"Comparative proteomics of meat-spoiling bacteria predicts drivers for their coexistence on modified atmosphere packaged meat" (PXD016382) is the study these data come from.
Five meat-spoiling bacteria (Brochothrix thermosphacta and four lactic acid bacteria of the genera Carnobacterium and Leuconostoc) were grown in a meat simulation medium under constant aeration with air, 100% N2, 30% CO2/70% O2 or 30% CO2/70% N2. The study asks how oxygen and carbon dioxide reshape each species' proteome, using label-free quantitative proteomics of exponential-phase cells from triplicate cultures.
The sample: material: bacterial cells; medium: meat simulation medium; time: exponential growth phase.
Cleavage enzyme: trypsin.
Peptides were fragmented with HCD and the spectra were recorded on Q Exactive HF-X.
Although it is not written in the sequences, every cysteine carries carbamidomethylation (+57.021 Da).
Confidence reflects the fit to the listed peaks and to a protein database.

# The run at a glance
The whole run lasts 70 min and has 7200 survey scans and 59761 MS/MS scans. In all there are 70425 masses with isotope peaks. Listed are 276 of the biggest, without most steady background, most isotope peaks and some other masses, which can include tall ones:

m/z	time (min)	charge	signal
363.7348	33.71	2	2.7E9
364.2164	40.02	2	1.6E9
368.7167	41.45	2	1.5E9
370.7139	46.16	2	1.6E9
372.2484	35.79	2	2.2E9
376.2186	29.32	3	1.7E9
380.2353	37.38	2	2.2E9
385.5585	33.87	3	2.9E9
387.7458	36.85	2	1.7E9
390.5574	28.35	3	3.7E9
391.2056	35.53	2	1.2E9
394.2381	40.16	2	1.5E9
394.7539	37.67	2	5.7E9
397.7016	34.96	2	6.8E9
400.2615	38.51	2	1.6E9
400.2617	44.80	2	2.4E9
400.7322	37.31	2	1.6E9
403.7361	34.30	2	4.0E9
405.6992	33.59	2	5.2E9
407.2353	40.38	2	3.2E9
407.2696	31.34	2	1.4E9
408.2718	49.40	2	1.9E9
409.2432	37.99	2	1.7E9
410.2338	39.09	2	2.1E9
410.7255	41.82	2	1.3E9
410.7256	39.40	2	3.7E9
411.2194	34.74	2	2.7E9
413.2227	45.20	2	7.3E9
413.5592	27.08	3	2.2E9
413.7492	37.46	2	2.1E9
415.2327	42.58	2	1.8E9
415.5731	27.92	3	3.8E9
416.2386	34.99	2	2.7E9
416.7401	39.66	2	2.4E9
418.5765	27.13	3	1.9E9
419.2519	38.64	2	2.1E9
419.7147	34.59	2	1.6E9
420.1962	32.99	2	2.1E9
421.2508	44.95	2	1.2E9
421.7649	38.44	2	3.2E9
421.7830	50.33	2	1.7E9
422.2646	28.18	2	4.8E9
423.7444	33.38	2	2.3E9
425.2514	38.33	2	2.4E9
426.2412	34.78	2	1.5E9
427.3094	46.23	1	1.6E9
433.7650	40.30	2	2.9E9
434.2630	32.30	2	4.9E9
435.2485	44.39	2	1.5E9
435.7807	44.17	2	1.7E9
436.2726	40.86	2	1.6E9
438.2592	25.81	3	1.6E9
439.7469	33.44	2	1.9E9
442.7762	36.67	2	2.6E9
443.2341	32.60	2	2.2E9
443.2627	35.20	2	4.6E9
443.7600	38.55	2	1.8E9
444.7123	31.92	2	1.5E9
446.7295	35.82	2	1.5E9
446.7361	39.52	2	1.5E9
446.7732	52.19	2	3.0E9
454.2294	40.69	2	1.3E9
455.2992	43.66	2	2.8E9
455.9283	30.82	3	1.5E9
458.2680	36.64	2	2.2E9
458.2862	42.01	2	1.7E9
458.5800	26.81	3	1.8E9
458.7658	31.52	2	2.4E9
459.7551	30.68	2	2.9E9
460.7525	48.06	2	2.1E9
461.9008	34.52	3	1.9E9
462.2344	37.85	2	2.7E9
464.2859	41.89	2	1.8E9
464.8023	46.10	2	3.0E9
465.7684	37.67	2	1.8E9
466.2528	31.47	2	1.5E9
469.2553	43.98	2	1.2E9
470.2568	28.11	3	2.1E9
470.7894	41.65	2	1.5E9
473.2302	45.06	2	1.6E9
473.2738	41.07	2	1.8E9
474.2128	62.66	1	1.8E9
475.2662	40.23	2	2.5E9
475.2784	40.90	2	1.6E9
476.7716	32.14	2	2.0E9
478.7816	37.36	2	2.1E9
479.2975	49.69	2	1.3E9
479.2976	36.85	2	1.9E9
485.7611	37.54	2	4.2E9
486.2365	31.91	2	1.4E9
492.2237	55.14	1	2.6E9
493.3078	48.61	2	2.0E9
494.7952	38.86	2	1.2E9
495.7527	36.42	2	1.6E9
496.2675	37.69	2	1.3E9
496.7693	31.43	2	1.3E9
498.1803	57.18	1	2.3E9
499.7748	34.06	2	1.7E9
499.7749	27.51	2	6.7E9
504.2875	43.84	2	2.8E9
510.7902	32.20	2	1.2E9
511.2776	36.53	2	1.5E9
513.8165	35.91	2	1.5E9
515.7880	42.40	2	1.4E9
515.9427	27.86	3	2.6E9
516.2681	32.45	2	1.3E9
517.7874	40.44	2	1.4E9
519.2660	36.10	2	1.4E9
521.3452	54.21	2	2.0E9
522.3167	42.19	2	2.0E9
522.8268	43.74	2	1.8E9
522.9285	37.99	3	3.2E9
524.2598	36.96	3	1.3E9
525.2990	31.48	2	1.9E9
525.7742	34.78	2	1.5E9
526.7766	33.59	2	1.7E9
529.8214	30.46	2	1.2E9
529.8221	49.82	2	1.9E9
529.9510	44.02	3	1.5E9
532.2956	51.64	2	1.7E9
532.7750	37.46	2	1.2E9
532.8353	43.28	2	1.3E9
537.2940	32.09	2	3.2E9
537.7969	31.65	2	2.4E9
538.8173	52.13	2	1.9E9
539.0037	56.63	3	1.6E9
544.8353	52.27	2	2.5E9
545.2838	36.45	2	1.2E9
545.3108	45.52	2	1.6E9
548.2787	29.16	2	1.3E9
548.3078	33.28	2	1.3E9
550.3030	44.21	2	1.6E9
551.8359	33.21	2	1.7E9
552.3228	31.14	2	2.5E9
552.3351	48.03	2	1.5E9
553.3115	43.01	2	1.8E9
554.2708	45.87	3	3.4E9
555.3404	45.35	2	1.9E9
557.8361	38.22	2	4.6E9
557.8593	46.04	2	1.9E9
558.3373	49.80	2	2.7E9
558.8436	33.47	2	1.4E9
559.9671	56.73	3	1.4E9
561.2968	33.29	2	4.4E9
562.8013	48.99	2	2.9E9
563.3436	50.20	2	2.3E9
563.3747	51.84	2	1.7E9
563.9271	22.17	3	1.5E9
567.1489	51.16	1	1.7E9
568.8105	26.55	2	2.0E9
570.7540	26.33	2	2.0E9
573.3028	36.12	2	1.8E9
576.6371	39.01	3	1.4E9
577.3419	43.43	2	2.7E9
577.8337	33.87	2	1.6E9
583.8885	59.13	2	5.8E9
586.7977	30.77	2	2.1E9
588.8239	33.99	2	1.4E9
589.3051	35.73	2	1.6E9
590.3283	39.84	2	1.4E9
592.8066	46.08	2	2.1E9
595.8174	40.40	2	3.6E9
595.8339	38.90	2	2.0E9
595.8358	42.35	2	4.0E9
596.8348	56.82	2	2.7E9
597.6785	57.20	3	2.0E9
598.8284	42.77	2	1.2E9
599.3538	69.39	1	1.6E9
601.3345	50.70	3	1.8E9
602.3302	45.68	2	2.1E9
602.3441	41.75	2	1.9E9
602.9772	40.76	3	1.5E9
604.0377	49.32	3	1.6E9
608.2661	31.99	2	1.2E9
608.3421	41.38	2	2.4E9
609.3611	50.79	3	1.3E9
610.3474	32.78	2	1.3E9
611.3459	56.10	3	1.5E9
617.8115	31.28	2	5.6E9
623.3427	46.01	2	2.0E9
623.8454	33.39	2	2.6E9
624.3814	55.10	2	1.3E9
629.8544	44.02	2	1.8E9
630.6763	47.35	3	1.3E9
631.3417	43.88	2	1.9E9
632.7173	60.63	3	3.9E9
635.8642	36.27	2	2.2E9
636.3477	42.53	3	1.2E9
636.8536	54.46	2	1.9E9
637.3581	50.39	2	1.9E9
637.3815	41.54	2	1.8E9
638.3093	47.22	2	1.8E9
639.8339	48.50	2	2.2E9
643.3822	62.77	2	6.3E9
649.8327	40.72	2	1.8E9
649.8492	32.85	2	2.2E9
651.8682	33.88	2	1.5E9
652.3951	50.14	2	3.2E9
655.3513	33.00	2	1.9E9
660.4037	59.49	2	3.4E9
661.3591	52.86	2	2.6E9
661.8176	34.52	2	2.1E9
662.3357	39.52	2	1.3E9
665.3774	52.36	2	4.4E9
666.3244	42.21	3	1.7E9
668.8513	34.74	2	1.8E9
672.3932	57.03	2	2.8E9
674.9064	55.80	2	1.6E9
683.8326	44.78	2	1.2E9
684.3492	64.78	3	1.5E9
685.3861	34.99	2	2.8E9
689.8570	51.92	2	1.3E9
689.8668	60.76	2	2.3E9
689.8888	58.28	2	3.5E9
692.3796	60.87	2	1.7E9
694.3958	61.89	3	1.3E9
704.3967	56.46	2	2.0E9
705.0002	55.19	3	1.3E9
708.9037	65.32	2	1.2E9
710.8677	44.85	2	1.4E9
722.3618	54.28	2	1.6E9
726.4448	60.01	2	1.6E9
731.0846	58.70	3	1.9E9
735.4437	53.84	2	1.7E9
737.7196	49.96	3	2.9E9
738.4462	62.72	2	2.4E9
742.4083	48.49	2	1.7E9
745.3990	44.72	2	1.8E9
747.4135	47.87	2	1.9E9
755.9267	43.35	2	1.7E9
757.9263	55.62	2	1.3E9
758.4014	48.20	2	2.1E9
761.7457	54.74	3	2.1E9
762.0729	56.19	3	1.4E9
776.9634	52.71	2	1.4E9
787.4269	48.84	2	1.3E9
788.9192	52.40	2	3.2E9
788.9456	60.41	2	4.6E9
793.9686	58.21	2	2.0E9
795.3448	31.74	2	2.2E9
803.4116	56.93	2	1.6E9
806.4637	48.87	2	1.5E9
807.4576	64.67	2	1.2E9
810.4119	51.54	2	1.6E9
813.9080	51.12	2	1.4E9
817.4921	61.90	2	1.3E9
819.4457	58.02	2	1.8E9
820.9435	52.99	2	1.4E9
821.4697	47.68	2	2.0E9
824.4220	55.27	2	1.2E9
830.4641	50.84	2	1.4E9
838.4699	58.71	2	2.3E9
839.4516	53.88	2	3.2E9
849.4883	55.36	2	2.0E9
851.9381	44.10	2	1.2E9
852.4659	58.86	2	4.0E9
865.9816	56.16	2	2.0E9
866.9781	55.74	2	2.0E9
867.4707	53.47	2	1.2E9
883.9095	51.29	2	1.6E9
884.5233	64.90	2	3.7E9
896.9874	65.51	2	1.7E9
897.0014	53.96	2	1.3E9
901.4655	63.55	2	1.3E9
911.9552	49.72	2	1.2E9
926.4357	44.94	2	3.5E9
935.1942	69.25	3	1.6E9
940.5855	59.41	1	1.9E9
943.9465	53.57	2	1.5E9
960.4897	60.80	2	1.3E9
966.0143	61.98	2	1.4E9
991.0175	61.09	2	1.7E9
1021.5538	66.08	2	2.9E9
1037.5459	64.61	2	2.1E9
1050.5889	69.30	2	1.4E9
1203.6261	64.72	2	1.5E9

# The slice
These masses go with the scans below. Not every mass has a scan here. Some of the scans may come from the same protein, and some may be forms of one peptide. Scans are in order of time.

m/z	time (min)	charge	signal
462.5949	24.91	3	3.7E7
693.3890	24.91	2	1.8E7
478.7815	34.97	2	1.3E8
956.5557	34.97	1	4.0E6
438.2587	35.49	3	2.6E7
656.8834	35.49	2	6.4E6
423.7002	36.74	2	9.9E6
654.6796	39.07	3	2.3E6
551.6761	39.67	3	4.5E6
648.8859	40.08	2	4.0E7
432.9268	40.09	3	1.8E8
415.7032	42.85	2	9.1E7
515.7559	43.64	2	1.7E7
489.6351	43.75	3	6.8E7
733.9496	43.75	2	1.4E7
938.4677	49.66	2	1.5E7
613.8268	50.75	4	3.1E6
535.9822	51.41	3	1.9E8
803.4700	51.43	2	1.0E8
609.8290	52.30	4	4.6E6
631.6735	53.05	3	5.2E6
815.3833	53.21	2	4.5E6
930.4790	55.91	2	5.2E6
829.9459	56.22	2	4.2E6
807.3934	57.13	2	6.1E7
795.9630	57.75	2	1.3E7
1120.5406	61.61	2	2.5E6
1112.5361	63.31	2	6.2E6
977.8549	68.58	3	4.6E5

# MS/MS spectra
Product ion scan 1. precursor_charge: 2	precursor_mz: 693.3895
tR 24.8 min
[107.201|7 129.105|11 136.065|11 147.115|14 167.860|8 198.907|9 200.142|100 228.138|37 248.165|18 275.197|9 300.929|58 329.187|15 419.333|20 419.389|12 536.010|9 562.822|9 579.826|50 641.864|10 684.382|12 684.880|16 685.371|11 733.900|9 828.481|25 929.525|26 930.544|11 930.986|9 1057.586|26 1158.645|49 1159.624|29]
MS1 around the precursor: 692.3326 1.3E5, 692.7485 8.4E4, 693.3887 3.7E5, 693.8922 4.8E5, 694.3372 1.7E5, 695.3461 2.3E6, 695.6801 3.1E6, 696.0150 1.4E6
Identified fragments: y1 +K (147.115); y2 +T (248.165); y8 (828.481); y9 +T (929.525); y10 +Q (1057.586); y11 +T (1158.645); y11²⁺ (579.826); b2 +NI (228.138); b3 +T (329.187); y1-H2O (129.105); a2 (200.142); precursor-H2O²⁺ (684.382); precursor-NH3²⁺ (684.880)
Suggested sequence: NITQTGNRPGVTK 0.99
From: Ribosome biogenesis GTPase A (ylqF, A0A1D2LWK7)

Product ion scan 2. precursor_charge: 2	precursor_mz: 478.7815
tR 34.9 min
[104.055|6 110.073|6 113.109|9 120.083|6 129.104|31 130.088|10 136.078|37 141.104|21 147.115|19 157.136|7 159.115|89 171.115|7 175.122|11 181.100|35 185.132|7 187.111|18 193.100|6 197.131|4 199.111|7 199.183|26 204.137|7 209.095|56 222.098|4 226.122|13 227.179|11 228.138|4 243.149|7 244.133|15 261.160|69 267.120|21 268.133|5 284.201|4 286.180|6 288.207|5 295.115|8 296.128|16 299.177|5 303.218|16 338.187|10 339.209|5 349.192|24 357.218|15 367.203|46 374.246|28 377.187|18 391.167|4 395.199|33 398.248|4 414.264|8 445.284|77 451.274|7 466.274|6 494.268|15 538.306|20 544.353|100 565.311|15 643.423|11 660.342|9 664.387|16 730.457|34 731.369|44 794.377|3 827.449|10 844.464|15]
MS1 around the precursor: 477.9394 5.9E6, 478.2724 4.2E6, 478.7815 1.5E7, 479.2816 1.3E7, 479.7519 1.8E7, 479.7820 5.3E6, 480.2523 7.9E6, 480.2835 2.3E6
Identified fragments: y1 +K (147.115); y2 +N (261.160); y3 +I (374.246); y4 +A (445.284); y5 +V (544.353); y6 +V (643.423); y7 +S (730.457); y1-H2O (129.104); y1-NH3 (130.088); y2-H2O (243.149); y2-NH3 (244.133); y3-NH3 (357.218); b2-H2O (209.095); b3-H2O (296.128); b4-H2O (395.199); b5-H2O (494.268); b6-H2O (565.311); a2 (199.111); int(AI-CO) (157.136); int(SV-CO) (159.115); int(VA) (171.115); int(AI) (185.132); int(SV) (187.111); int(IN) (228.138); int(VAI) (284.201); int(SVV) (286.180); int(AIN) (299.177); int(VAIN) (398.248)
Suggested sequence: EPSVVAINK 0.99
From: Cell shape-determining protein MreB (mreB, A0A1D2KDI7)

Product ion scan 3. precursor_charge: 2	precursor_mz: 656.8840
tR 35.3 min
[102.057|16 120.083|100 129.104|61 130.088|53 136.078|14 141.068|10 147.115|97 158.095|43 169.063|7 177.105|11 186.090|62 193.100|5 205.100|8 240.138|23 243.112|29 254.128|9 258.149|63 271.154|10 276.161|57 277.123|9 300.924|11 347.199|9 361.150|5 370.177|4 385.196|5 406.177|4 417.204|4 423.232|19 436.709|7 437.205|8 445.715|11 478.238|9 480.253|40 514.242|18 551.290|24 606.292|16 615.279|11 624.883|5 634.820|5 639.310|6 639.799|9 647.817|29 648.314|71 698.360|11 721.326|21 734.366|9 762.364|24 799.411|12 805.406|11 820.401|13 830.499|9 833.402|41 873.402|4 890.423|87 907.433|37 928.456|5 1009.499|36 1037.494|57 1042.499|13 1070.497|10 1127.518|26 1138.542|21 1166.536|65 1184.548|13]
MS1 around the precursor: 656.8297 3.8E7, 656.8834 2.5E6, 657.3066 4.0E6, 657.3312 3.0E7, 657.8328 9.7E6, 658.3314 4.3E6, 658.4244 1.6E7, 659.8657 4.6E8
Identified fragments: y1 +K (147.115); y7 (830.499); b4 (370.177); y1-NH3 (130.088); y2-NH3 (277.123)
Suggested sequence: TPGNIVAIRPM(ox)K 0.90
From: Cell shape-determining protein MreB (mreB, A0A1D2KDI7)

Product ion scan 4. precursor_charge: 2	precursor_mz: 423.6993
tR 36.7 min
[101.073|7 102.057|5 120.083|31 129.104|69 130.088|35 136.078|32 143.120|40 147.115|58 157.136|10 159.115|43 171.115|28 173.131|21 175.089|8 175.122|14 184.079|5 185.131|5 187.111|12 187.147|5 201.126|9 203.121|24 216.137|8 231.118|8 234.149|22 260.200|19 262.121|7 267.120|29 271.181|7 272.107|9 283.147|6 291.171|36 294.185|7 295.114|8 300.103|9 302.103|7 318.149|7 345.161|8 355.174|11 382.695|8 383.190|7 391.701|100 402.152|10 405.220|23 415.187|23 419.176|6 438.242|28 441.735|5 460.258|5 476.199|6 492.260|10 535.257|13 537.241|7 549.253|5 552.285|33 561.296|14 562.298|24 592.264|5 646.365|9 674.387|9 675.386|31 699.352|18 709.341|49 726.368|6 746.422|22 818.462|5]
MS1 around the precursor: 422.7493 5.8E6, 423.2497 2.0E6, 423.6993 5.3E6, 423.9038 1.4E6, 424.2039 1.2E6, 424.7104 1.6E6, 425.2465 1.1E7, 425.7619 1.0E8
Identified fragments: y1 +K (147.115); y2 +S (234.149); y3 +G (291.171); y4 +F (438.242); y5 +N (552.285); y6 +F (699.352); b2 +M(ox)F (295.114); y1-H2O (129.104); y1-NH3 (130.088); y2-H2O (216.137); y5-NH3 (535.257); b2-CH4SO (231.118); b3-CH4SO (345.161); b5-CH4SO (549.253); a2 (267.120); precursor-CH4SO²⁺ (391.701); precursor-NH3²⁺ (415.187); imm F (120.083)
Suggested sequence: M(ox)FNFGSK 0.99
From: Cell shape-determining protein MreB (mreB, A0A1D2KDI7)

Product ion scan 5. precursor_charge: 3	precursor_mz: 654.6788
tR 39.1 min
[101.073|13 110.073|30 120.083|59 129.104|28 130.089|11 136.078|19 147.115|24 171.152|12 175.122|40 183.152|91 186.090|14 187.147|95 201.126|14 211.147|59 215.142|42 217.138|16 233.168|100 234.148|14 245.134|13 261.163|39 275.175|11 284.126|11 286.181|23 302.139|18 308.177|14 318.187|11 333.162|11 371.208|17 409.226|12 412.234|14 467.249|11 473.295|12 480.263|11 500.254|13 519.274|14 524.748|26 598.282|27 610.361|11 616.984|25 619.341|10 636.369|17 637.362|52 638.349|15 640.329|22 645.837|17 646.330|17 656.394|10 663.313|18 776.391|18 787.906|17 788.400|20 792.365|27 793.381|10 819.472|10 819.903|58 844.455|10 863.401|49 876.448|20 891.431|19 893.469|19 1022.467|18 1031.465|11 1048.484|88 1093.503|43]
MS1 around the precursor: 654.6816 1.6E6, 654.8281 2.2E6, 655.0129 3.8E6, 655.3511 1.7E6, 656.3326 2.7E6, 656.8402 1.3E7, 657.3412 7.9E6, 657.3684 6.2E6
Identified fragments: y1 +K (147.115); y2 +Q (275.175); y3 +H (412.234); y10²⁺ (640.329); y13²⁺ +SAN (776.391); y14²⁺ +S (819.903); y15²⁺ +I (876.448); y16³⁺ +P (616.984); b2 +LP (211.147); y1-H2O (129.104); y1-NH3 (130.089); y14-CH4SO²⁺ (787.906); a2 (183.152); imm Q (101.073); imm H (110.073)
Suggested sequence: LPISSANPM(ox)MHEIIHQK 0.45; LPISSANPMM(ox)HEIIHQK 0.45
From: Ribosome biogenesis GTPase A (ylqF, A0A1D2LWK7)

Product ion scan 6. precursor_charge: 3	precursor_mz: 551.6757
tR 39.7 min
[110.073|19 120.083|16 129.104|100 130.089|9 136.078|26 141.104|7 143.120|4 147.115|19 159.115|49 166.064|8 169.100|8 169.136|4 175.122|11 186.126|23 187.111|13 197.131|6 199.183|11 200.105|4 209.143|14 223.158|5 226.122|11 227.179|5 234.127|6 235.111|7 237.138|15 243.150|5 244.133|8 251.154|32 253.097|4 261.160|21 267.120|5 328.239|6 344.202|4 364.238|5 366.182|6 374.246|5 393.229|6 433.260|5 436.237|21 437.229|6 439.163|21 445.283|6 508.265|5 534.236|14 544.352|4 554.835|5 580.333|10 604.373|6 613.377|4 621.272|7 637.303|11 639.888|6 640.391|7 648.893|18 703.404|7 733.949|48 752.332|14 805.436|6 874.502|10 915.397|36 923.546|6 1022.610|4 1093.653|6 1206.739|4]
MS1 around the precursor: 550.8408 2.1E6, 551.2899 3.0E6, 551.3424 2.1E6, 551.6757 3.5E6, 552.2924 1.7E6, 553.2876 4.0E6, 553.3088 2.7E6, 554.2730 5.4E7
Identified fragments: y1 +K (147.115); y2 +N (261.160); y3 +I (374.246); y4 +A (445.283); y5 +V (544.352); y11²⁺ (613.377); y12²⁺ +A (648.893); y14²⁺ +GI (733.949); b2 +GK (186.126); b3 +G (243.150); b11²⁺ (554.835); b12²⁺ +V (604.373); b13²⁺ +A (639.888); y1-H2O (129.104); y1-NH3 (130.089); y2-NH3 (244.133); y12-NH3²⁺ (640.391); b2-NH3 (169.100); b3-NH3 (226.122)
Suggested sequence: GKGIALREPSVVAINK selected as M+1 0.99
From: Cell shape-determining protein MreB (mreB, A0A1D2KDI7)

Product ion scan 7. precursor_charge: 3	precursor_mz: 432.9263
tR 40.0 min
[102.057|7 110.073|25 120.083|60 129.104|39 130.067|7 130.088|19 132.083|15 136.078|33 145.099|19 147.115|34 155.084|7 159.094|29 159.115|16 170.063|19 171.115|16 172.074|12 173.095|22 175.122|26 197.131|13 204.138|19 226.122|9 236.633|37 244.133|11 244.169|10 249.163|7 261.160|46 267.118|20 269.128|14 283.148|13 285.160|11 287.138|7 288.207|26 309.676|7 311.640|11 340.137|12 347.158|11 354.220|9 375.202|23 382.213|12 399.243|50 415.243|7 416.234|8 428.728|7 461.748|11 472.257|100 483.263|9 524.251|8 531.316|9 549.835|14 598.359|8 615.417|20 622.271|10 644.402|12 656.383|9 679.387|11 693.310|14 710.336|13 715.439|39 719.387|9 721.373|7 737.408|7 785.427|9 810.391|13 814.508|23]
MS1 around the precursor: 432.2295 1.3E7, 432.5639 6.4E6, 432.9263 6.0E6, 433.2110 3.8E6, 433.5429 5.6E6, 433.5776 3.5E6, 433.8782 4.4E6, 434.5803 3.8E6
Identified fragments: y1 +K (147.115); y4 +RPM (531.316); y5 +I (644.402); y6 +A (715.439); y7 +V (814.508); y10²⁺ +GNI (549.835); y11²⁺ +P (598.359); b5 (483.263); y1-H2O (129.104); y1-NH3 (130.088); y7-NH3²⁺ (399.243); a2 (171.115); int(PGN) (269.128); int(GNI) (285.160); int(PGNI) (382.213)
Suggested sequence: TPGNIVAIRPMK 0.99
From: Cell shape-determining protein MreB (mreB, A0A1D2KDI7)
Apparently also in the isolation window: WSVHEAIPAER/3 at m/z 432.23, with y1 (175.122); y3 (375.202); y4 (472.257); y6 (656.383); b6 (710.336); y7 (785.427)

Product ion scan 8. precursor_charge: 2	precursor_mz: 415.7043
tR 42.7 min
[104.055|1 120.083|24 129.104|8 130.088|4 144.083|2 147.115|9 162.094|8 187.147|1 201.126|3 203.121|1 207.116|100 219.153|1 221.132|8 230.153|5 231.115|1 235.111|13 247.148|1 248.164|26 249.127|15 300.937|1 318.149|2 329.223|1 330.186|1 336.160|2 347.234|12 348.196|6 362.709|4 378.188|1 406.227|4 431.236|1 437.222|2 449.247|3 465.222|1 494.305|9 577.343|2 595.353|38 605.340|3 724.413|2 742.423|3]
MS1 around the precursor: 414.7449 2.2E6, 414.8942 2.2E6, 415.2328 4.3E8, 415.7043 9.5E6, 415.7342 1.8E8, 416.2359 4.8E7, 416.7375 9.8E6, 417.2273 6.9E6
Identified fragments: y1 +K (147.115); y1-NH3 (130.088); imm M (104.055); imm F (120.083)
Suggested sequence: MFNFGSK 0.60; another sequence or form 0.40
From: Cell shape-determining protein MreB (mreB, A0A1D2KDI7), if the peptide is right

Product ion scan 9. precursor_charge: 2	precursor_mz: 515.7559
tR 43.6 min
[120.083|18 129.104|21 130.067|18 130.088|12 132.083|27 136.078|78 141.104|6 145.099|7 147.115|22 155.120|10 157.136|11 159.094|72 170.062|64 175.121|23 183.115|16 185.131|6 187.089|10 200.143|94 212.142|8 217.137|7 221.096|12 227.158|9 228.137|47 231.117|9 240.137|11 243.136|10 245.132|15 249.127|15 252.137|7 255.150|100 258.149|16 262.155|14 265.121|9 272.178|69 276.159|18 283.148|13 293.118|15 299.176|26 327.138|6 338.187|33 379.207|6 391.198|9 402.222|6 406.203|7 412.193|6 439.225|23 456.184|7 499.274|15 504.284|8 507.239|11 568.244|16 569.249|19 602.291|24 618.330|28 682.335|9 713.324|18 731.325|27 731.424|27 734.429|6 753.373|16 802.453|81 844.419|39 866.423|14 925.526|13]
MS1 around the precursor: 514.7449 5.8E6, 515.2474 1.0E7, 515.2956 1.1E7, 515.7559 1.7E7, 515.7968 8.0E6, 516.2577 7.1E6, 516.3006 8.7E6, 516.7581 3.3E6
Identified fragments: y1 +K (147.115); y2 +E (276.159); y3 +Y (439.225); y4 +Y (602.291); y6 +LE (844.419); y1-H2O (129.104); y1-NH3 (130.088); y2-H2O (258.149); y5-H2O (713.324); a2 (272.178); precursor-NH3²⁺ (507.239); int(LEY) (406.203); int(EYY) (456.184); imm Y (136.078); imm W (159.094)
Suggested sequence: WLEYYEK 0.99
From: Ribosome biogenesis GTPase A (ylqF, A0A1D2LWK7)
Apparently also in the isolation window: NLALNIESR/2 at m/z 515.29, with y1 (175.121); b2 (228.137); y2 (262.155); b3 (299.176); y3 (391.198); y4 (504.284); y5 (618.330); y7 (802.453)

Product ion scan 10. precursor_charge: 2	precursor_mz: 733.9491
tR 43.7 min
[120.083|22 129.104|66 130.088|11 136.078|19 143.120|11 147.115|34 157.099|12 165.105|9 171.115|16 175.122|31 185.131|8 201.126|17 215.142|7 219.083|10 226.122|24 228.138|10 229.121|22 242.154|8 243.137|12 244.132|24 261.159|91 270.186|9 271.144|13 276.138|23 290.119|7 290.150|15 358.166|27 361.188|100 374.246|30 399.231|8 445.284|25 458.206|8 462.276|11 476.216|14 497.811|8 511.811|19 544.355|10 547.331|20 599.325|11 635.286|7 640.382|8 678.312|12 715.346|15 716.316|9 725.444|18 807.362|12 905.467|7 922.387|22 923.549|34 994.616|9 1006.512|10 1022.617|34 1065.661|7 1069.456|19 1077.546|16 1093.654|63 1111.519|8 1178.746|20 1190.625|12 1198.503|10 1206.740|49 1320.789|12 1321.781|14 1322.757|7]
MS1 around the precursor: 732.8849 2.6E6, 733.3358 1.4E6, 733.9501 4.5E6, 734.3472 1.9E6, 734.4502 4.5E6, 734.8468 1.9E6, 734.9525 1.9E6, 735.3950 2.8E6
Compared with scan 2, the neutral mass is about 510.34 Da heavier. Shared peaks include that scan's y1, y2, y3, y4 and y5.
Identified fragments: y1 +K (147.115); y2 +N (261.159); y3 +I (374.246); y4 +A (445.284); y5 +V (544.355); b2 +GI (171.115); b3 +A (242.154); b6 +LRE (640.382); b9 +PSV (923.549); b9²⁺ (462.276); b10 +V (1022.617); b10²⁺ (511.811); b11 +A (1093.654); b11²⁺ (547.331); b12 +I (1206.740); b13 +N (1320.789); y1-H2O (129.104); y1-NH3 (130.088); y2-NH3 (244.132); a2 (143.120); a10 (994.616); a11 (1065.661); a12 (1178.746); int(IA) (185.131); int(IN) (228.138); int(VVA) (270.186); b13+i (1321.781)
Suggested sequence: GIALREPSVVAINK 0.99
From: Cell shape-determining protein MreB (mreB, A0A1D2KDI7)

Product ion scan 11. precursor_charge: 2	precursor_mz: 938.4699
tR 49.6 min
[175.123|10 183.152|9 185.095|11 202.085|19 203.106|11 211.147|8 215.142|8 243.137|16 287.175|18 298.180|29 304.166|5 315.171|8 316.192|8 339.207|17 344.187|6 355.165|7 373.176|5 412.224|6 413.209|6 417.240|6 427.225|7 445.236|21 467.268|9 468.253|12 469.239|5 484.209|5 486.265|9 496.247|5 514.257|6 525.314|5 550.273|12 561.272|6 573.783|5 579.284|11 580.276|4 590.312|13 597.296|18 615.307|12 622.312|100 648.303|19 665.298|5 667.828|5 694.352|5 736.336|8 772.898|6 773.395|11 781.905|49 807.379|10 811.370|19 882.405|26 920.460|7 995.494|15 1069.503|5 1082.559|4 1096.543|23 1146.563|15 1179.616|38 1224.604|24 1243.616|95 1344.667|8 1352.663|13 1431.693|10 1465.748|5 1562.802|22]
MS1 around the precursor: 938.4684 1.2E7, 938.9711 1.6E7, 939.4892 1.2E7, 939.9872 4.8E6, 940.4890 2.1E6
Identified fragments: y1 +R (175.123); y4 +IM(ox)D (550.273); y5 +D (665.298); y6 +A (736.336); y7 +A (807.379); y8 +L (920.460); y10 +PE (1146.563); y10²⁺ (573.783); y11 +P (1243.616); y11²⁺ (622.312); y12 +T (1344.667); y13 +S (1431.693); b2 +TT (203.106); b3 +L (316.192); b4 +E (445.236); y10-CH4SO (1082.559); y11-CH4SO (1179.616); y11-CH4SO²⁺ (590.312); b2-H2O (185.095); b3-H2O (298.180); b4-H2O (427.225); b5-H2O (514.257); b6-H2O (615.307); a4 (417.240); int(TL) (215.142); int(LE) (243.137); int(TLE) (344.187); int(PELAAD) (597.296)
Suggested sequence: TTLESTPPELAADIM(ox)DR 0.99
From: Cell shape-determining protein MreB (mreB, A0A1D2KDI7)

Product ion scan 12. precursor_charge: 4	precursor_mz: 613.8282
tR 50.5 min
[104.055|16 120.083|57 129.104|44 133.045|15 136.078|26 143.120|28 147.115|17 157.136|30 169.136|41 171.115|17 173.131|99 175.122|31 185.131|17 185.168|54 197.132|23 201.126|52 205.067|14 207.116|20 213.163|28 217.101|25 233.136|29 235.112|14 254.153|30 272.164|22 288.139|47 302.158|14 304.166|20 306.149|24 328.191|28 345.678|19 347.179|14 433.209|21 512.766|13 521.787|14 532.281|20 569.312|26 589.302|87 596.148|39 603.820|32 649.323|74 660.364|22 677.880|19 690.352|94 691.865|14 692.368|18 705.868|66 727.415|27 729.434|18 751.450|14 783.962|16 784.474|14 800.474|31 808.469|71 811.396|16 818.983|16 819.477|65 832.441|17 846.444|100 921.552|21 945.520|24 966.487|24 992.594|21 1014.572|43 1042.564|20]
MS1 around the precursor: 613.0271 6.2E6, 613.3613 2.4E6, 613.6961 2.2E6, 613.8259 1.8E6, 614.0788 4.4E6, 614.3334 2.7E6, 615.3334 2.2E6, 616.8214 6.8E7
Identified fragments: y1 +R (175.122); y2 +E (304.166); y3 +E (433.209); y4 +V (532.281); y5 +G (589.302); y6 +T (690.352); y6²⁺ (345.678); y8 +GV (846.444); y9 +V (945.520); y10 +P (1042.564); y10²⁺ (521.787); b2 +GM(ox) (205.067); b10²⁺ (512.766); b11²⁺ +I (569.312); b12²⁺ +C (649.323); b13²⁺ +I (705.868); b16²⁺ +PVG (832.441); int(PVG) (254.153); imm M (104.055); imm C(cam) (133.045)
Suggested sequence: GM(ox)GIGKPHVMICIPVGVTGVEER 0.90; GMGIGKPHVM(ox)ICIPVGVTGVEER 0.10
From: Cell shape-determining protein MreB (mreB, A0A1D2KDI7)
Apparently also in the isolation window: FSAIGYGIVATK/2 at m/z 613.85, with y1 (147.115); b2 (235.112); b3 (306.149); y7 (751.450); y8 (808.469); y9 (921.552); y10 (992.594)

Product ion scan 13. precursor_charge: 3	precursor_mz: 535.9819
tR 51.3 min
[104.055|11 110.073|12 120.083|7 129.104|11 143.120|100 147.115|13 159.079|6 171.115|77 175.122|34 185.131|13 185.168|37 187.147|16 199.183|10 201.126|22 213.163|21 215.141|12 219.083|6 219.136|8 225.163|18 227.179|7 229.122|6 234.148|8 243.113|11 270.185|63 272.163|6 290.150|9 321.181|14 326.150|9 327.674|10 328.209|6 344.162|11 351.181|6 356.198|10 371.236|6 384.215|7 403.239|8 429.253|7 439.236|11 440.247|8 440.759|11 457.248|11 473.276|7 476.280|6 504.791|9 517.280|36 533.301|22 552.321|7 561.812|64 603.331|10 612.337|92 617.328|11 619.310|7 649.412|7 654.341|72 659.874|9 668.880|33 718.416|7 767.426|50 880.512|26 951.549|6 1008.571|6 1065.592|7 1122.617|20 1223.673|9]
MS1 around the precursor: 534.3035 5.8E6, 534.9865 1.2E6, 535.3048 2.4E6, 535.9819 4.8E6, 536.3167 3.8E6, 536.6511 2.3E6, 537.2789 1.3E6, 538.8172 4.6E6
Identified fragments: y1 +R (175.122); y2 +D (290.150); y3 +I (403.239); y4 +N (517.280); y5 +H (654.341); y5²⁺ (327.674); y6 +L (767.426); y6²⁺ (384.215); y7 +L (880.512); y7²⁺ (440.759); y8 +A (951.549); y8²⁺ (476.280); y9 +G (1008.571); y9²⁺ (504.791); y10 +G (1065.592); y10²⁺ (533.301); y11 +G (1122.617); y11²⁺ (561.812); y12 +T (1223.673); y12²⁺ (612.337); y13²⁺ +L (668.880); y14²⁺ +V (718.416); b2 +GI (171.115); b3 +V (270.185); y12-H2O²⁺ (603.331); y13-H2O²⁺ (659.874); a2 (143.120); int(TG) (159.079); int(AL) (185.131); int(IV-CO) (185.168); int(LT-CO) (187.147); int(LL-CO) (199.183); int(ID-CO) (201.126); int(IV) (213.163); int(LT) (215.141); int(LL) (227.179); int(ID) (229.122); int(GGGA) (243.113); int(LTG) (272.163); int(VLTG) (371.236); imm H (110.073)
Suggested sequence: GIVLTGGGALLHNIDR 0.99
From: Cell shape-determining protein MreB (mreB, A0A1D2KDI7)

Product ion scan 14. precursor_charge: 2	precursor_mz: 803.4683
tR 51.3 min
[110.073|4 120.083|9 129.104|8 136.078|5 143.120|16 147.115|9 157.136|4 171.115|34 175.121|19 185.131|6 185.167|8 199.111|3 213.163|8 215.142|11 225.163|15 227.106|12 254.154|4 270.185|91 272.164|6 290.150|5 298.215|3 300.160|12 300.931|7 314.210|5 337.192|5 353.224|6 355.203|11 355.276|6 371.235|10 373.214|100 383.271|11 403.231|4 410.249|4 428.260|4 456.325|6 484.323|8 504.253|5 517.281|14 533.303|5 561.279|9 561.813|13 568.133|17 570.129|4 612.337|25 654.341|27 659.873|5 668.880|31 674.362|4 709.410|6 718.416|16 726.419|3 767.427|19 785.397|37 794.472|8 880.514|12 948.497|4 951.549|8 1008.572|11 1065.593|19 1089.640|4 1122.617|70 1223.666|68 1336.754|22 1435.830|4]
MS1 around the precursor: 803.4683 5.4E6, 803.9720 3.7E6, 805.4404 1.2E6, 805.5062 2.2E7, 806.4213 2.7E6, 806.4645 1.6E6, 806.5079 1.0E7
Same neutral mass as scan 13, in a different charge state and at about the same time. The peaks in common include scan 13's y10, y10²⁺, y11, y11²⁺, y12, y12²⁺, y13²⁺ and y14²⁺.
Identified fragments: y1 +R (175.121); y2 +D (290.150); y3 +I (403.231); y4 +N (517.281); y5 +H (654.341); y6 +L (767.427); y7 +L (880.514); y8 +A (951.549); y9 +G (1008.572); y10 +G (1065.593); y10²⁺ (533.303); y11 +G (1122.617); y11²⁺ (561.813); y12 +T (1223.666); y12²⁺ (612.337); y13 +L (1336.754); y13²⁺ (668.880); y14 +V (1435.830); y14²⁺ (718.416); b2 +GI (171.115); b3 +V (270.185); b4 +L (383.271); b5 +T (484.323); b9 (726.419); y13-H2O²⁺ (659.873); y14-H2O²⁺ (709.410); a2 (143.120); a4 (355.276); a5 (456.325); int(AL-CO) (157.136); int(AL) (185.131); int(IV-CO) (185.167); int(IV) (213.163); int(LT) (215.142); int(LTG-H2O) (254.154); int(LTG) (272.164); int(ALL) (298.215); int(VLT) (314.210); int(VLTG) (371.235); imm H (110.073)
Suggested sequence: GIVLTGGGALLHNIDR 0.99
From: Cell shape-determining protein MreB (mreB, A0A1D2KDI7)

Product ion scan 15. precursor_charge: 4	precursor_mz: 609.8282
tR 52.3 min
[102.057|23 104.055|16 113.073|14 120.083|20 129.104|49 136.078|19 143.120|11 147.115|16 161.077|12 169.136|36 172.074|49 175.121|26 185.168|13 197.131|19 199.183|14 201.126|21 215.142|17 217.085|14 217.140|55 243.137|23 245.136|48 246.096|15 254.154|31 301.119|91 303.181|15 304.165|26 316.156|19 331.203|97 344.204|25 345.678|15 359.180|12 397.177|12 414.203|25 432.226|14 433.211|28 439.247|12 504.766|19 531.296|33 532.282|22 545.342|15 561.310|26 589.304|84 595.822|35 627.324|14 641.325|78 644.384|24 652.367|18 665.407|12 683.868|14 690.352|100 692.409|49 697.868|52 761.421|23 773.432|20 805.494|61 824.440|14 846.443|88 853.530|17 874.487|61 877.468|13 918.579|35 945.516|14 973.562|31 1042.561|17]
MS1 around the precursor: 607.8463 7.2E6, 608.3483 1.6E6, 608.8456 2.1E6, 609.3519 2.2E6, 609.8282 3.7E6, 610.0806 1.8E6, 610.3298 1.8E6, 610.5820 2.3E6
Compared with scan 12, this peptide measures about 16.00 Da lighter. Recurring here: that scan's y3, y4, y5, y6, y6²⁺, y8, y9 and y10. Shifted by that mass, divided by the ion's charge: scan 12's b10²⁺ to 504.766, b11²⁺ to 561.310, b12²⁺ to 641.325, b13²⁺ to 697.868, b16²⁺ to 824.440.
Identified fragments: y1 +R (175.121); y2 +E (304.165); y3 +E (433.211); y4 +V (532.282); y5 +G (589.304); y6 +T (690.352); y6²⁺ (345.678); y8 +GV (846.443); y9 +V (945.516); y10 +P (1042.561); b3 +GMG (246.096); b4 +I (359.180); b9²⁺ (439.247); b10²⁺ +M (504.766); b11²⁺ +I (561.310); b12²⁺ +C (641.325); b13²⁺ +I (697.868); b16²⁺ +PVG (824.440); a2 (161.077); int(PVG) (254.154); int(VMI) (344.204); imm E (102.057); imm M (104.055)
Suggested sequence: GMGIGKPHVMICIPVGVTGVEER 0.99
From: Cell shape-determining protein MreB (mreB, A0A1D2KDI7)
Apparently also in the isolation window: NGEIIFTIPSK/2 at m/z 609.85, with y1 (147.115); b2 (172.074); b3 (301.119); y3 (331.203); b4 (414.203); y6 (692.409); y7 (805.494); y8 (918.579)

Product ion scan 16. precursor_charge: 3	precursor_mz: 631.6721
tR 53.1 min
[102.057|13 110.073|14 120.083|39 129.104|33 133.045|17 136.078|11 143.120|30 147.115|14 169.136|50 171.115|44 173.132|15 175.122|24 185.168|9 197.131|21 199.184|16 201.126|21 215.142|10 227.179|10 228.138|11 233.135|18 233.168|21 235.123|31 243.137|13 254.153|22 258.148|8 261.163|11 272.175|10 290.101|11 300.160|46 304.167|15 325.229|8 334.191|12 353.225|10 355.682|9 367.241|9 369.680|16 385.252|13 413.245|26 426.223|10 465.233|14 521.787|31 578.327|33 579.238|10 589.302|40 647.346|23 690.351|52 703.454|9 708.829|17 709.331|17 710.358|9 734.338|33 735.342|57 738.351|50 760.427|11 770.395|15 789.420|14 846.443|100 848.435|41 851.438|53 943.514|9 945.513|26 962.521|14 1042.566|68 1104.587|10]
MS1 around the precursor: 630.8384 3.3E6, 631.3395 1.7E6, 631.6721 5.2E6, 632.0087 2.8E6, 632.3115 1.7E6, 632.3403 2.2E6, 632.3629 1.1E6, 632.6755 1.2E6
Against scan 15, this peptide measures about 543.29 Da lighter. Recurring here: that scan's y1, y2, y5, y6, y8, y9 and y10. Shifted by that mass, divided by the ion's charge: that scan's b12²⁺ to 369.680 (b6²⁺ here), b13²⁺ to 426.223 (b7²⁺ here).
Identified fragments: y1 +R (175.122); y2 +E (304.167); y5 +GVE (589.302); y6 +T (690.351); y7 +V (789.420); y8 +G (846.443); y9 +V (945.513); y10 +P (1042.566); y10²⁺ (521.787); y11²⁺ +I (578.327); b2 +PH (235.123); b3 +V (334.191); b4 +M (465.233); b6 +IC (738.351); b6²⁺ (369.680); b7 +I (851.438); b7²⁺ (426.223); b10 +PVG (1104.587); a6 (710.358); int(PV-CO) (169.136); int(VT-CO) (173.132); int(PV) (197.131); int(VT) (201.126); int(PVG) (254.153); int(GVT) (258.148); int(PVGV) (353.225); int(IPVG) (367.241); imm E (102.057); imm H (110.073); imm C(cam) (133.045)
Suggested sequence: PHVMICIPVGVTGVEER 0.99
From: Cell shape-determining protein MreB (mreB, A0A1D2KDI7)

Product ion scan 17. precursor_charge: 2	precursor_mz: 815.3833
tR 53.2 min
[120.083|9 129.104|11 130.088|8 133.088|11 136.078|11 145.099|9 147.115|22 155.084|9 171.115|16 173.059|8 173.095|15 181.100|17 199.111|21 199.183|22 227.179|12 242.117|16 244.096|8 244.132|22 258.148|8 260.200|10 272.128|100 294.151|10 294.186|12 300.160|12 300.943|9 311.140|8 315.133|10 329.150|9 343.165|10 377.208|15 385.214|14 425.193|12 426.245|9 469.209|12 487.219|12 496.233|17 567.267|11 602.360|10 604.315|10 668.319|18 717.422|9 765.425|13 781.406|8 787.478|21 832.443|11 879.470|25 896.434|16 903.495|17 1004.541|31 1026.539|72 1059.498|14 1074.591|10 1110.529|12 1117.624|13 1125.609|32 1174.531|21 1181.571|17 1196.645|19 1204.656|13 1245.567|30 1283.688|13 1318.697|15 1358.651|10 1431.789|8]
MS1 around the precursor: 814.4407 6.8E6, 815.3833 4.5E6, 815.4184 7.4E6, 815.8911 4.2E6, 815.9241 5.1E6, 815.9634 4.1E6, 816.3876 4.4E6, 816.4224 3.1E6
Identified fragments: y1 +K (147.115); y2 +M(ox) (294.151); y3 +M (425.193); y4 +A (496.233); y5 +A (567.267); y6 +T (668.319); y7 +I (781.406); y8 +D (896.434); y9 +Y (1059.498); y10 +D (1174.531); y11 +A (1245.567); y12 +I (1358.651); b2 +DG (173.059); b3 +V (272.128); b4 +I (385.214); y1-H2O (129.104); y1-NH3 (130.088); y10-CH4SO (1110.529); y11-CH4SO (1181.571); a3 (244.132); int(IAD) (300.160); imm Y (136.078)
Suggested sequence: DGVIADYDITAAMM(ox)K 0.85; another sequence or form 0.15
From: Cell shape-determining protein MreB (mreB, A0A1D2KDI7)
Apparently also in the isolation window: ATSSSAVFNYNDILK/2 at m/z 815.42, with b2 (173.095); y2 (260.200); y5 (602.360); y6 (765.425); y7 (879.470); y8 (1026.539); y9 (1125.609); y10 (1196.645); y11 (1283.688)

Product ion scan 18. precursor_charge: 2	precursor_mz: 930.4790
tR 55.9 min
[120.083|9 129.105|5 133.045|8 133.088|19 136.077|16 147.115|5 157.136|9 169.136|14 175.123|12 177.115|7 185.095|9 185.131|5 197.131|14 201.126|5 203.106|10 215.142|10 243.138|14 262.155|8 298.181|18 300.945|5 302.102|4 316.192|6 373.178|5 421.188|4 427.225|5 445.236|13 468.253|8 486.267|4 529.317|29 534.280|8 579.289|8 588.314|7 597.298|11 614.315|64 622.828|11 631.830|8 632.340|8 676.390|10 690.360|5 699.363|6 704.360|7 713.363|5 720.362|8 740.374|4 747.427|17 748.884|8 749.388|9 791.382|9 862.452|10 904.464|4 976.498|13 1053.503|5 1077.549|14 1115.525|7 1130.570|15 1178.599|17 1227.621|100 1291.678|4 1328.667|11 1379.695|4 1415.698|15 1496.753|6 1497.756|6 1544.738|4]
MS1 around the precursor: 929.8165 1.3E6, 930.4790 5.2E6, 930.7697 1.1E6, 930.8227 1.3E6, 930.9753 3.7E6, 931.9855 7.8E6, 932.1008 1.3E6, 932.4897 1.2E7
Against scan 11, this peptide measures about 15.98 Da lighter. Shared peaks include scan 11's b2, b3, b4 and y1. Shifted by that mass: scan 11's y4 to 534.280, y7 to 791.382, y8 to 904.464, y10 to 1130.570, y11 to 1227.621.
Identified fragments: y1 +R (175.123); y3 +MD (421.188); y4 +I (534.280); y7 +AAD (791.382); y8 +L (904.464); y10 +PE (1130.570); y11 +P (1227.621); y11²⁺ (614.315); y12 +T (1328.667); y13 +S (1415.698); y14 +E (1544.738); b2 +TT (203.106); b3 +L (316.192); b4 +E (445.236); y13-H2O²⁺ (699.363); b2-H2O (185.095); b3-H2O (298.181); b4-H2O (427.225); int(LA-CO) (157.136); int(LA) (185.131); int(TL-H2O) (197.131); int(TL) (215.142); int(LE) (243.138); int(PELAAD) (597.298)
Suggested sequence: TTLESTPPELAADIMDR 0.90
From: Cell shape-determining protein MreB (mreB, A0A1D2KDI7)

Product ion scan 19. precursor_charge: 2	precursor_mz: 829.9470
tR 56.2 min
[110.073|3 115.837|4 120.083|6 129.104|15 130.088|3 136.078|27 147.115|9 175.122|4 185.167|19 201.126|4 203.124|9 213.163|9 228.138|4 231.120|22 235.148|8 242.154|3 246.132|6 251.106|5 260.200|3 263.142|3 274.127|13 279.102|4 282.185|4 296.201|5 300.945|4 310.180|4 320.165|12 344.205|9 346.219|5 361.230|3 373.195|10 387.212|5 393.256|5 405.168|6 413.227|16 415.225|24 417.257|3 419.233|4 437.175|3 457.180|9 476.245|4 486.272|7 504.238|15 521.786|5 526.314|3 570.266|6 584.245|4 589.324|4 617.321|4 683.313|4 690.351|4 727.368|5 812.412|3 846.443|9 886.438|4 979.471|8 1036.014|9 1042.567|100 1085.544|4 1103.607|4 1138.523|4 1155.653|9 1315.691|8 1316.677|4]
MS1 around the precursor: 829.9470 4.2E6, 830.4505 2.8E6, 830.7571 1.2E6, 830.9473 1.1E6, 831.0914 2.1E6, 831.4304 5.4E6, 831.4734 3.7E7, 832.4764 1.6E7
Compared with scan 16, this peptide measures about 234.12 Da lighter. Recurring here: scan 16's y1, y6, y8, y10 and y10²⁺. Moved by the same mass: that scan's b4 to 231.120 (b2 here), b6 to 504.238 (b4 here), b7 to 617.321 (b5 here).
Identified fragments: y1 +R (175.122); y6 (690.351); y8 +GV (846.443); y10 +PV (1042.567); y10²⁺ (521.786); y11 +I (1155.653); y12 +C (1315.691); b2 +VM (231.120); b3 +I (344.205); b4 +C (504.238); b5 +I (617.321); a2 (203.124); a4 (476.245); int(ICI) (387.212); int(MIC) (405.168)
Suggested sequence: VMICIPVGVTGVEER 0.99
From: Cell shape-determining protein MreB (mreB, A0A1D2KDI7)

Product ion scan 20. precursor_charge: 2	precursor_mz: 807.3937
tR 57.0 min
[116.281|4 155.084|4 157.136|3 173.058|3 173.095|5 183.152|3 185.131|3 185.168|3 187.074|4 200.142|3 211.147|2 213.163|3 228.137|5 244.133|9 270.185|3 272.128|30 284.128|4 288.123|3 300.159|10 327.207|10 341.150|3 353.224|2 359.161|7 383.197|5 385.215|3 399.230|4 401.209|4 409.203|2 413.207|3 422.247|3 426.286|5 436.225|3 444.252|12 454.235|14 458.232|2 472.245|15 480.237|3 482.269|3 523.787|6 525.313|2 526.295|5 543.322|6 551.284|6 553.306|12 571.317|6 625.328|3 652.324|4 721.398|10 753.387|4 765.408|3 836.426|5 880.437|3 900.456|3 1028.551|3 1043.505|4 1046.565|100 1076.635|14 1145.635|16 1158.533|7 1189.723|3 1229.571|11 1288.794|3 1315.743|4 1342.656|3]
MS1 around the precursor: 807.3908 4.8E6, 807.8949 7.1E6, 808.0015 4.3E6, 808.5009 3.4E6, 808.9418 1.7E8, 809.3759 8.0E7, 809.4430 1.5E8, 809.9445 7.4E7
Compared with scan 17, this peptide measures about 15.98 Da lighter. Recurring here: that scan's b2, b3 and b4. Moved by the same mass: that scan's y3 to 409.203, y8 to 880.437, y9 to 1043.505, y10 to 1158.533, y11 to 1229.571.
Identified fragments: y3 +MMK (409.203); y4 +A (480.237); y6 +TA (652.324); y7 +I (765.408); y8 +D (880.437); y9 +Y (1043.505); y10 +D (1158.533); y11 +A (1229.571); y12 +I (1342.656); b2 +DG (173.058); b3 +V (272.128); b4 +I (385.215); a3 (244.133)
Suggested sequence: DGVIADYDITAAMMK 0.99
From: Cell shape-determining protein MreB (mreB, A0A1D2KDI7)
Apparently also in the isolation window: NLVVLPIVGSTIPHR/2 at m/z 808.00, with b2 (228.137); b3 (327.207); y10 (1076.635); y11 (1189.723); y12 (1288.794)

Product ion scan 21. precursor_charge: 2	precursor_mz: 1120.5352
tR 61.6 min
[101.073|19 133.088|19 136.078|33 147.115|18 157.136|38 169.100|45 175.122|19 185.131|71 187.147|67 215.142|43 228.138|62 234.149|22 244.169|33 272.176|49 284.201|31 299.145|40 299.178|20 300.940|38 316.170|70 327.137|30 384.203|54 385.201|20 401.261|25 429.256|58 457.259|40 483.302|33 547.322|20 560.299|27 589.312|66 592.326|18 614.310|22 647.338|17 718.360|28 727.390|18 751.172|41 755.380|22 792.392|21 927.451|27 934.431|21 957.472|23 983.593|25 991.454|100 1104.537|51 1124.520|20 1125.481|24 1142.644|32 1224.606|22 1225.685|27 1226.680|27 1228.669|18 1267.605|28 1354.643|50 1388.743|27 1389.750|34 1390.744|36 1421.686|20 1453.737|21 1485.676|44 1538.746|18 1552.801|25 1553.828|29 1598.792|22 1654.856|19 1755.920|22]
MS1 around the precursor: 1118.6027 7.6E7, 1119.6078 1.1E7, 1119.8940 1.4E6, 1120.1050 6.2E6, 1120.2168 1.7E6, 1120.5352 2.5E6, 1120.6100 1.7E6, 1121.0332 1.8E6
Identified fragments: y1 +K (147.115); y2 +P (244.169); y5 +PM(ox)T (589.312); y6 +E (718.360); y8 +TD (934.431); y9 +G (991.454); y10 +L (1104.537); y11 +Y (1267.605); y12 +S (1354.643); y13 +M (1485.676); y14 +L (1598.792); y17²⁺ +PAF (957.472); b2 +YY (327.137); b6 (755.380); y9-CH4SO (927.451); y13-CH4SO (1421.686); a2 (299.145); a6 (727.390); int(PAF) (316.170); int(PAFL) (429.256); int(PAFLM) (560.299); imm Y (136.078)
Suggested sequence: YYPAFLMSYLGTDEPM(ox)TPK 0.99
From: Ribosome biogenesis GTPase A (ylqF, A0A1D2LWK7)

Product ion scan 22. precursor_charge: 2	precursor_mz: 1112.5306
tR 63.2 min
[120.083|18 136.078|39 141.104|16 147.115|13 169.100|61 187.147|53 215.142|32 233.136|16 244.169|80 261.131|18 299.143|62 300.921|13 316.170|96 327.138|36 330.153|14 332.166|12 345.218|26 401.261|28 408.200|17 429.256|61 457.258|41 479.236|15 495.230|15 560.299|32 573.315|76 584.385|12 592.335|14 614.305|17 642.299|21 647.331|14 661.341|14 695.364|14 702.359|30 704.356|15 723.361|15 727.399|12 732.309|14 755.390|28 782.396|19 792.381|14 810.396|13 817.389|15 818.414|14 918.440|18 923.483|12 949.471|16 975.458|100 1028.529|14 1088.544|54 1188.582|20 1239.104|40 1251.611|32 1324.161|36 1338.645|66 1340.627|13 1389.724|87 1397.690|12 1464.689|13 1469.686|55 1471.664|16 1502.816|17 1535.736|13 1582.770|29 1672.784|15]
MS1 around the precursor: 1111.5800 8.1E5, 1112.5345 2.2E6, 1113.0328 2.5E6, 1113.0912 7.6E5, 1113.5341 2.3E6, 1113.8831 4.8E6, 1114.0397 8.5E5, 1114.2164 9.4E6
Relative to scan 21, this peptide measures about 16.01 Da lighter. Recurring here: that scan's b2, b6, y1 and y2. Shifted by that mass: scan 21's y5 to 573.315, y6 to 702.359, y8 to 918.440, y9 to 975.458, y10 to 1088.544.
Identified fragments: y1 +K (147.115); y2 +P (244.169); y3 +T (345.218); y5 +PM (573.315); y6 +E (702.359); y7 +D (817.389); y8 +T (918.440); y9 +G (975.458); y10 +L (1088.544); y11 +Y (1251.611); y12 +S (1338.645); y13 +M (1469.686); y14 +L (1582.770); y17²⁺ +PAF (949.471); b2 +YY (327.138); b4 +PA (495.230); b5 +F (642.299); b6 +L (755.390); a2 (299.143); a5 (614.305); int(PA-CO) (141.104); int(PA) (169.100); int(PAF) (316.170); int(PMT) (330.153); int(YPA) (332.166); int(PAFL) (429.256); int(YPAF) (479.236); int(PAFLM) (560.299); int(PAFLMS) (647.331); imm F (120.083); imm Y (136.078)
Suggested sequence: YYPAFLMSYLGTDEPMTPK 0.90
From: Ribosome biogenesis GTPase A (ylqF, A0A1D2LWK7)

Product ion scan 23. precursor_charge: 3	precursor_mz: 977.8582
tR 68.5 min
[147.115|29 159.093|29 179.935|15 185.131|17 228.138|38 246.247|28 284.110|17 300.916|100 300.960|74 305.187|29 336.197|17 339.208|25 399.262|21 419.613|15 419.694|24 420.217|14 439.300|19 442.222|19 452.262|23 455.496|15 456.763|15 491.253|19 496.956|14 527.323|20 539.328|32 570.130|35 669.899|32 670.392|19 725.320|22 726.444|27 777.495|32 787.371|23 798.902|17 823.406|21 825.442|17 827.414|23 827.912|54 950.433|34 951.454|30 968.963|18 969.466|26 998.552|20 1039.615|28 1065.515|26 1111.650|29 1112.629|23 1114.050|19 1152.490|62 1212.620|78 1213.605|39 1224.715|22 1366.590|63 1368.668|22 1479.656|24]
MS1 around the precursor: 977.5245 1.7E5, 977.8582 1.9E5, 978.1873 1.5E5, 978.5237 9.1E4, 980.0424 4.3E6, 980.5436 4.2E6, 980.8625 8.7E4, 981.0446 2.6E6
Identified fragments: y1 +K (147.115); y4 +YAA (452.262); y7 +GYD (787.371); y8 +Y (950.433); y10 +SD (1152.490); y12 +DV (1366.590); y13 +I (1479.656); b2 +LA (185.131); b4 +LT (399.262); b6 +GA (527.323); b10 (998.552); b11 +I (1111.650); b12 +L (1224.715); b13²⁺ +N (669.899); b14²⁺ +L (726.444)
Suggested sequence: LALTGAIKDDILNLIDVSDYGYDYAAK selected as M+1 0.90
From: Ribosome biogenesis GTPase A (ylqF, A0A1D2LWK7)

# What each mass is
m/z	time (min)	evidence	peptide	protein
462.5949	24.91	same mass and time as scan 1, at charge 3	NITQTGNRPGVTK	ylqF
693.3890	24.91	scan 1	NITQTGNRPGVTK	ylqF
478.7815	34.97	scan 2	EPSVVAINK	mreB
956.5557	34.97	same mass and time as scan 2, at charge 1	EPSVVAINK	mreB
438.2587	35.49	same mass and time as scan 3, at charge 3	TPGNIVAIRPM(ox)K	mreB
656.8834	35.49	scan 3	TPGNIVAIRPM(ox)K	mreB
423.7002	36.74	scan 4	M(ox)FNFGSK	mreB
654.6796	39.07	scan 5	LPISSANPM(ox)MHEIIHQK (site uncertain)	ylqF
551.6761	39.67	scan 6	GKGIALREPSVVAINK selected as M+1	mreB
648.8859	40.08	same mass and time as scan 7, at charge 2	TPGNIVAIRPMK	mreB
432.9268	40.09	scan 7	TPGNIVAIRPMK	mreB
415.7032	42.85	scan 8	MFNFGSK (uncertain)	mreB, if the peptide is right
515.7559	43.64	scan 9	WLEYYEK	ylqF
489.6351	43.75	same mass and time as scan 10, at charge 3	GIALREPSVVAINK	mreB
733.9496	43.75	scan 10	GIALREPSVVAINK	mreB
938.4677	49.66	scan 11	TTLESTPPELAADIM(ox)DR	mreB
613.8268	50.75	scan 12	GM(ox)GIGKPHVMICIPVGVTGVEER (site uncertain)	mreB
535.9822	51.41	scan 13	GIVLTGGGALLHNIDR	mreB
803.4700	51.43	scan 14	GIVLTGGGALLHNIDR	mreB
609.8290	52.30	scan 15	GMGIGKPHVMICIPVGVTGVEER	mreB
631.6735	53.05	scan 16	PHVMICIPVGVTGVEER	mreB
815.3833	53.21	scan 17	DGVIADYDITAAMM(ox)K	mreB
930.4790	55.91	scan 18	TTLESTPPELAADIMDR	mreB
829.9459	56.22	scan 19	VMICIPVGVTGVEER	mreB
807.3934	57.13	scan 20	DGVIADYDITAAMMK	mreB
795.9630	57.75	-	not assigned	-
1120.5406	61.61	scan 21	YYPAFLMSYLGTDEPM(ox)TPK	ylqF
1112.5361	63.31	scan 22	YYPAFLMSYLGTDEPMTPK	ylqF
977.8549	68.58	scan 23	LALTGAIKDDILNLIDVSDYGYDYAAK selected as M+1	ylqF

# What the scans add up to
- Scans 1, 5, 9, 21, 22 and 23: 5 peptides of Ribosome biogenesis GTPase A (ylqF, A0A1D2LWK7). These scans cover residues 35-51, 71-77, 144-156 and 189-234 of its 298 residues.
- Scans 2, 3, 4, 6, 7, 10, 11, 12, 13, 14, 15, 16, 17, 18, 19 and 20: 11 peptides of Cell shape-determining protein MreB (mreB, A0A1D2KDI7). These scans cover residues 1-7, 24-39, 58-84, 93-115 and 265-297 of its 338 residues. Scan 8 may belong here too.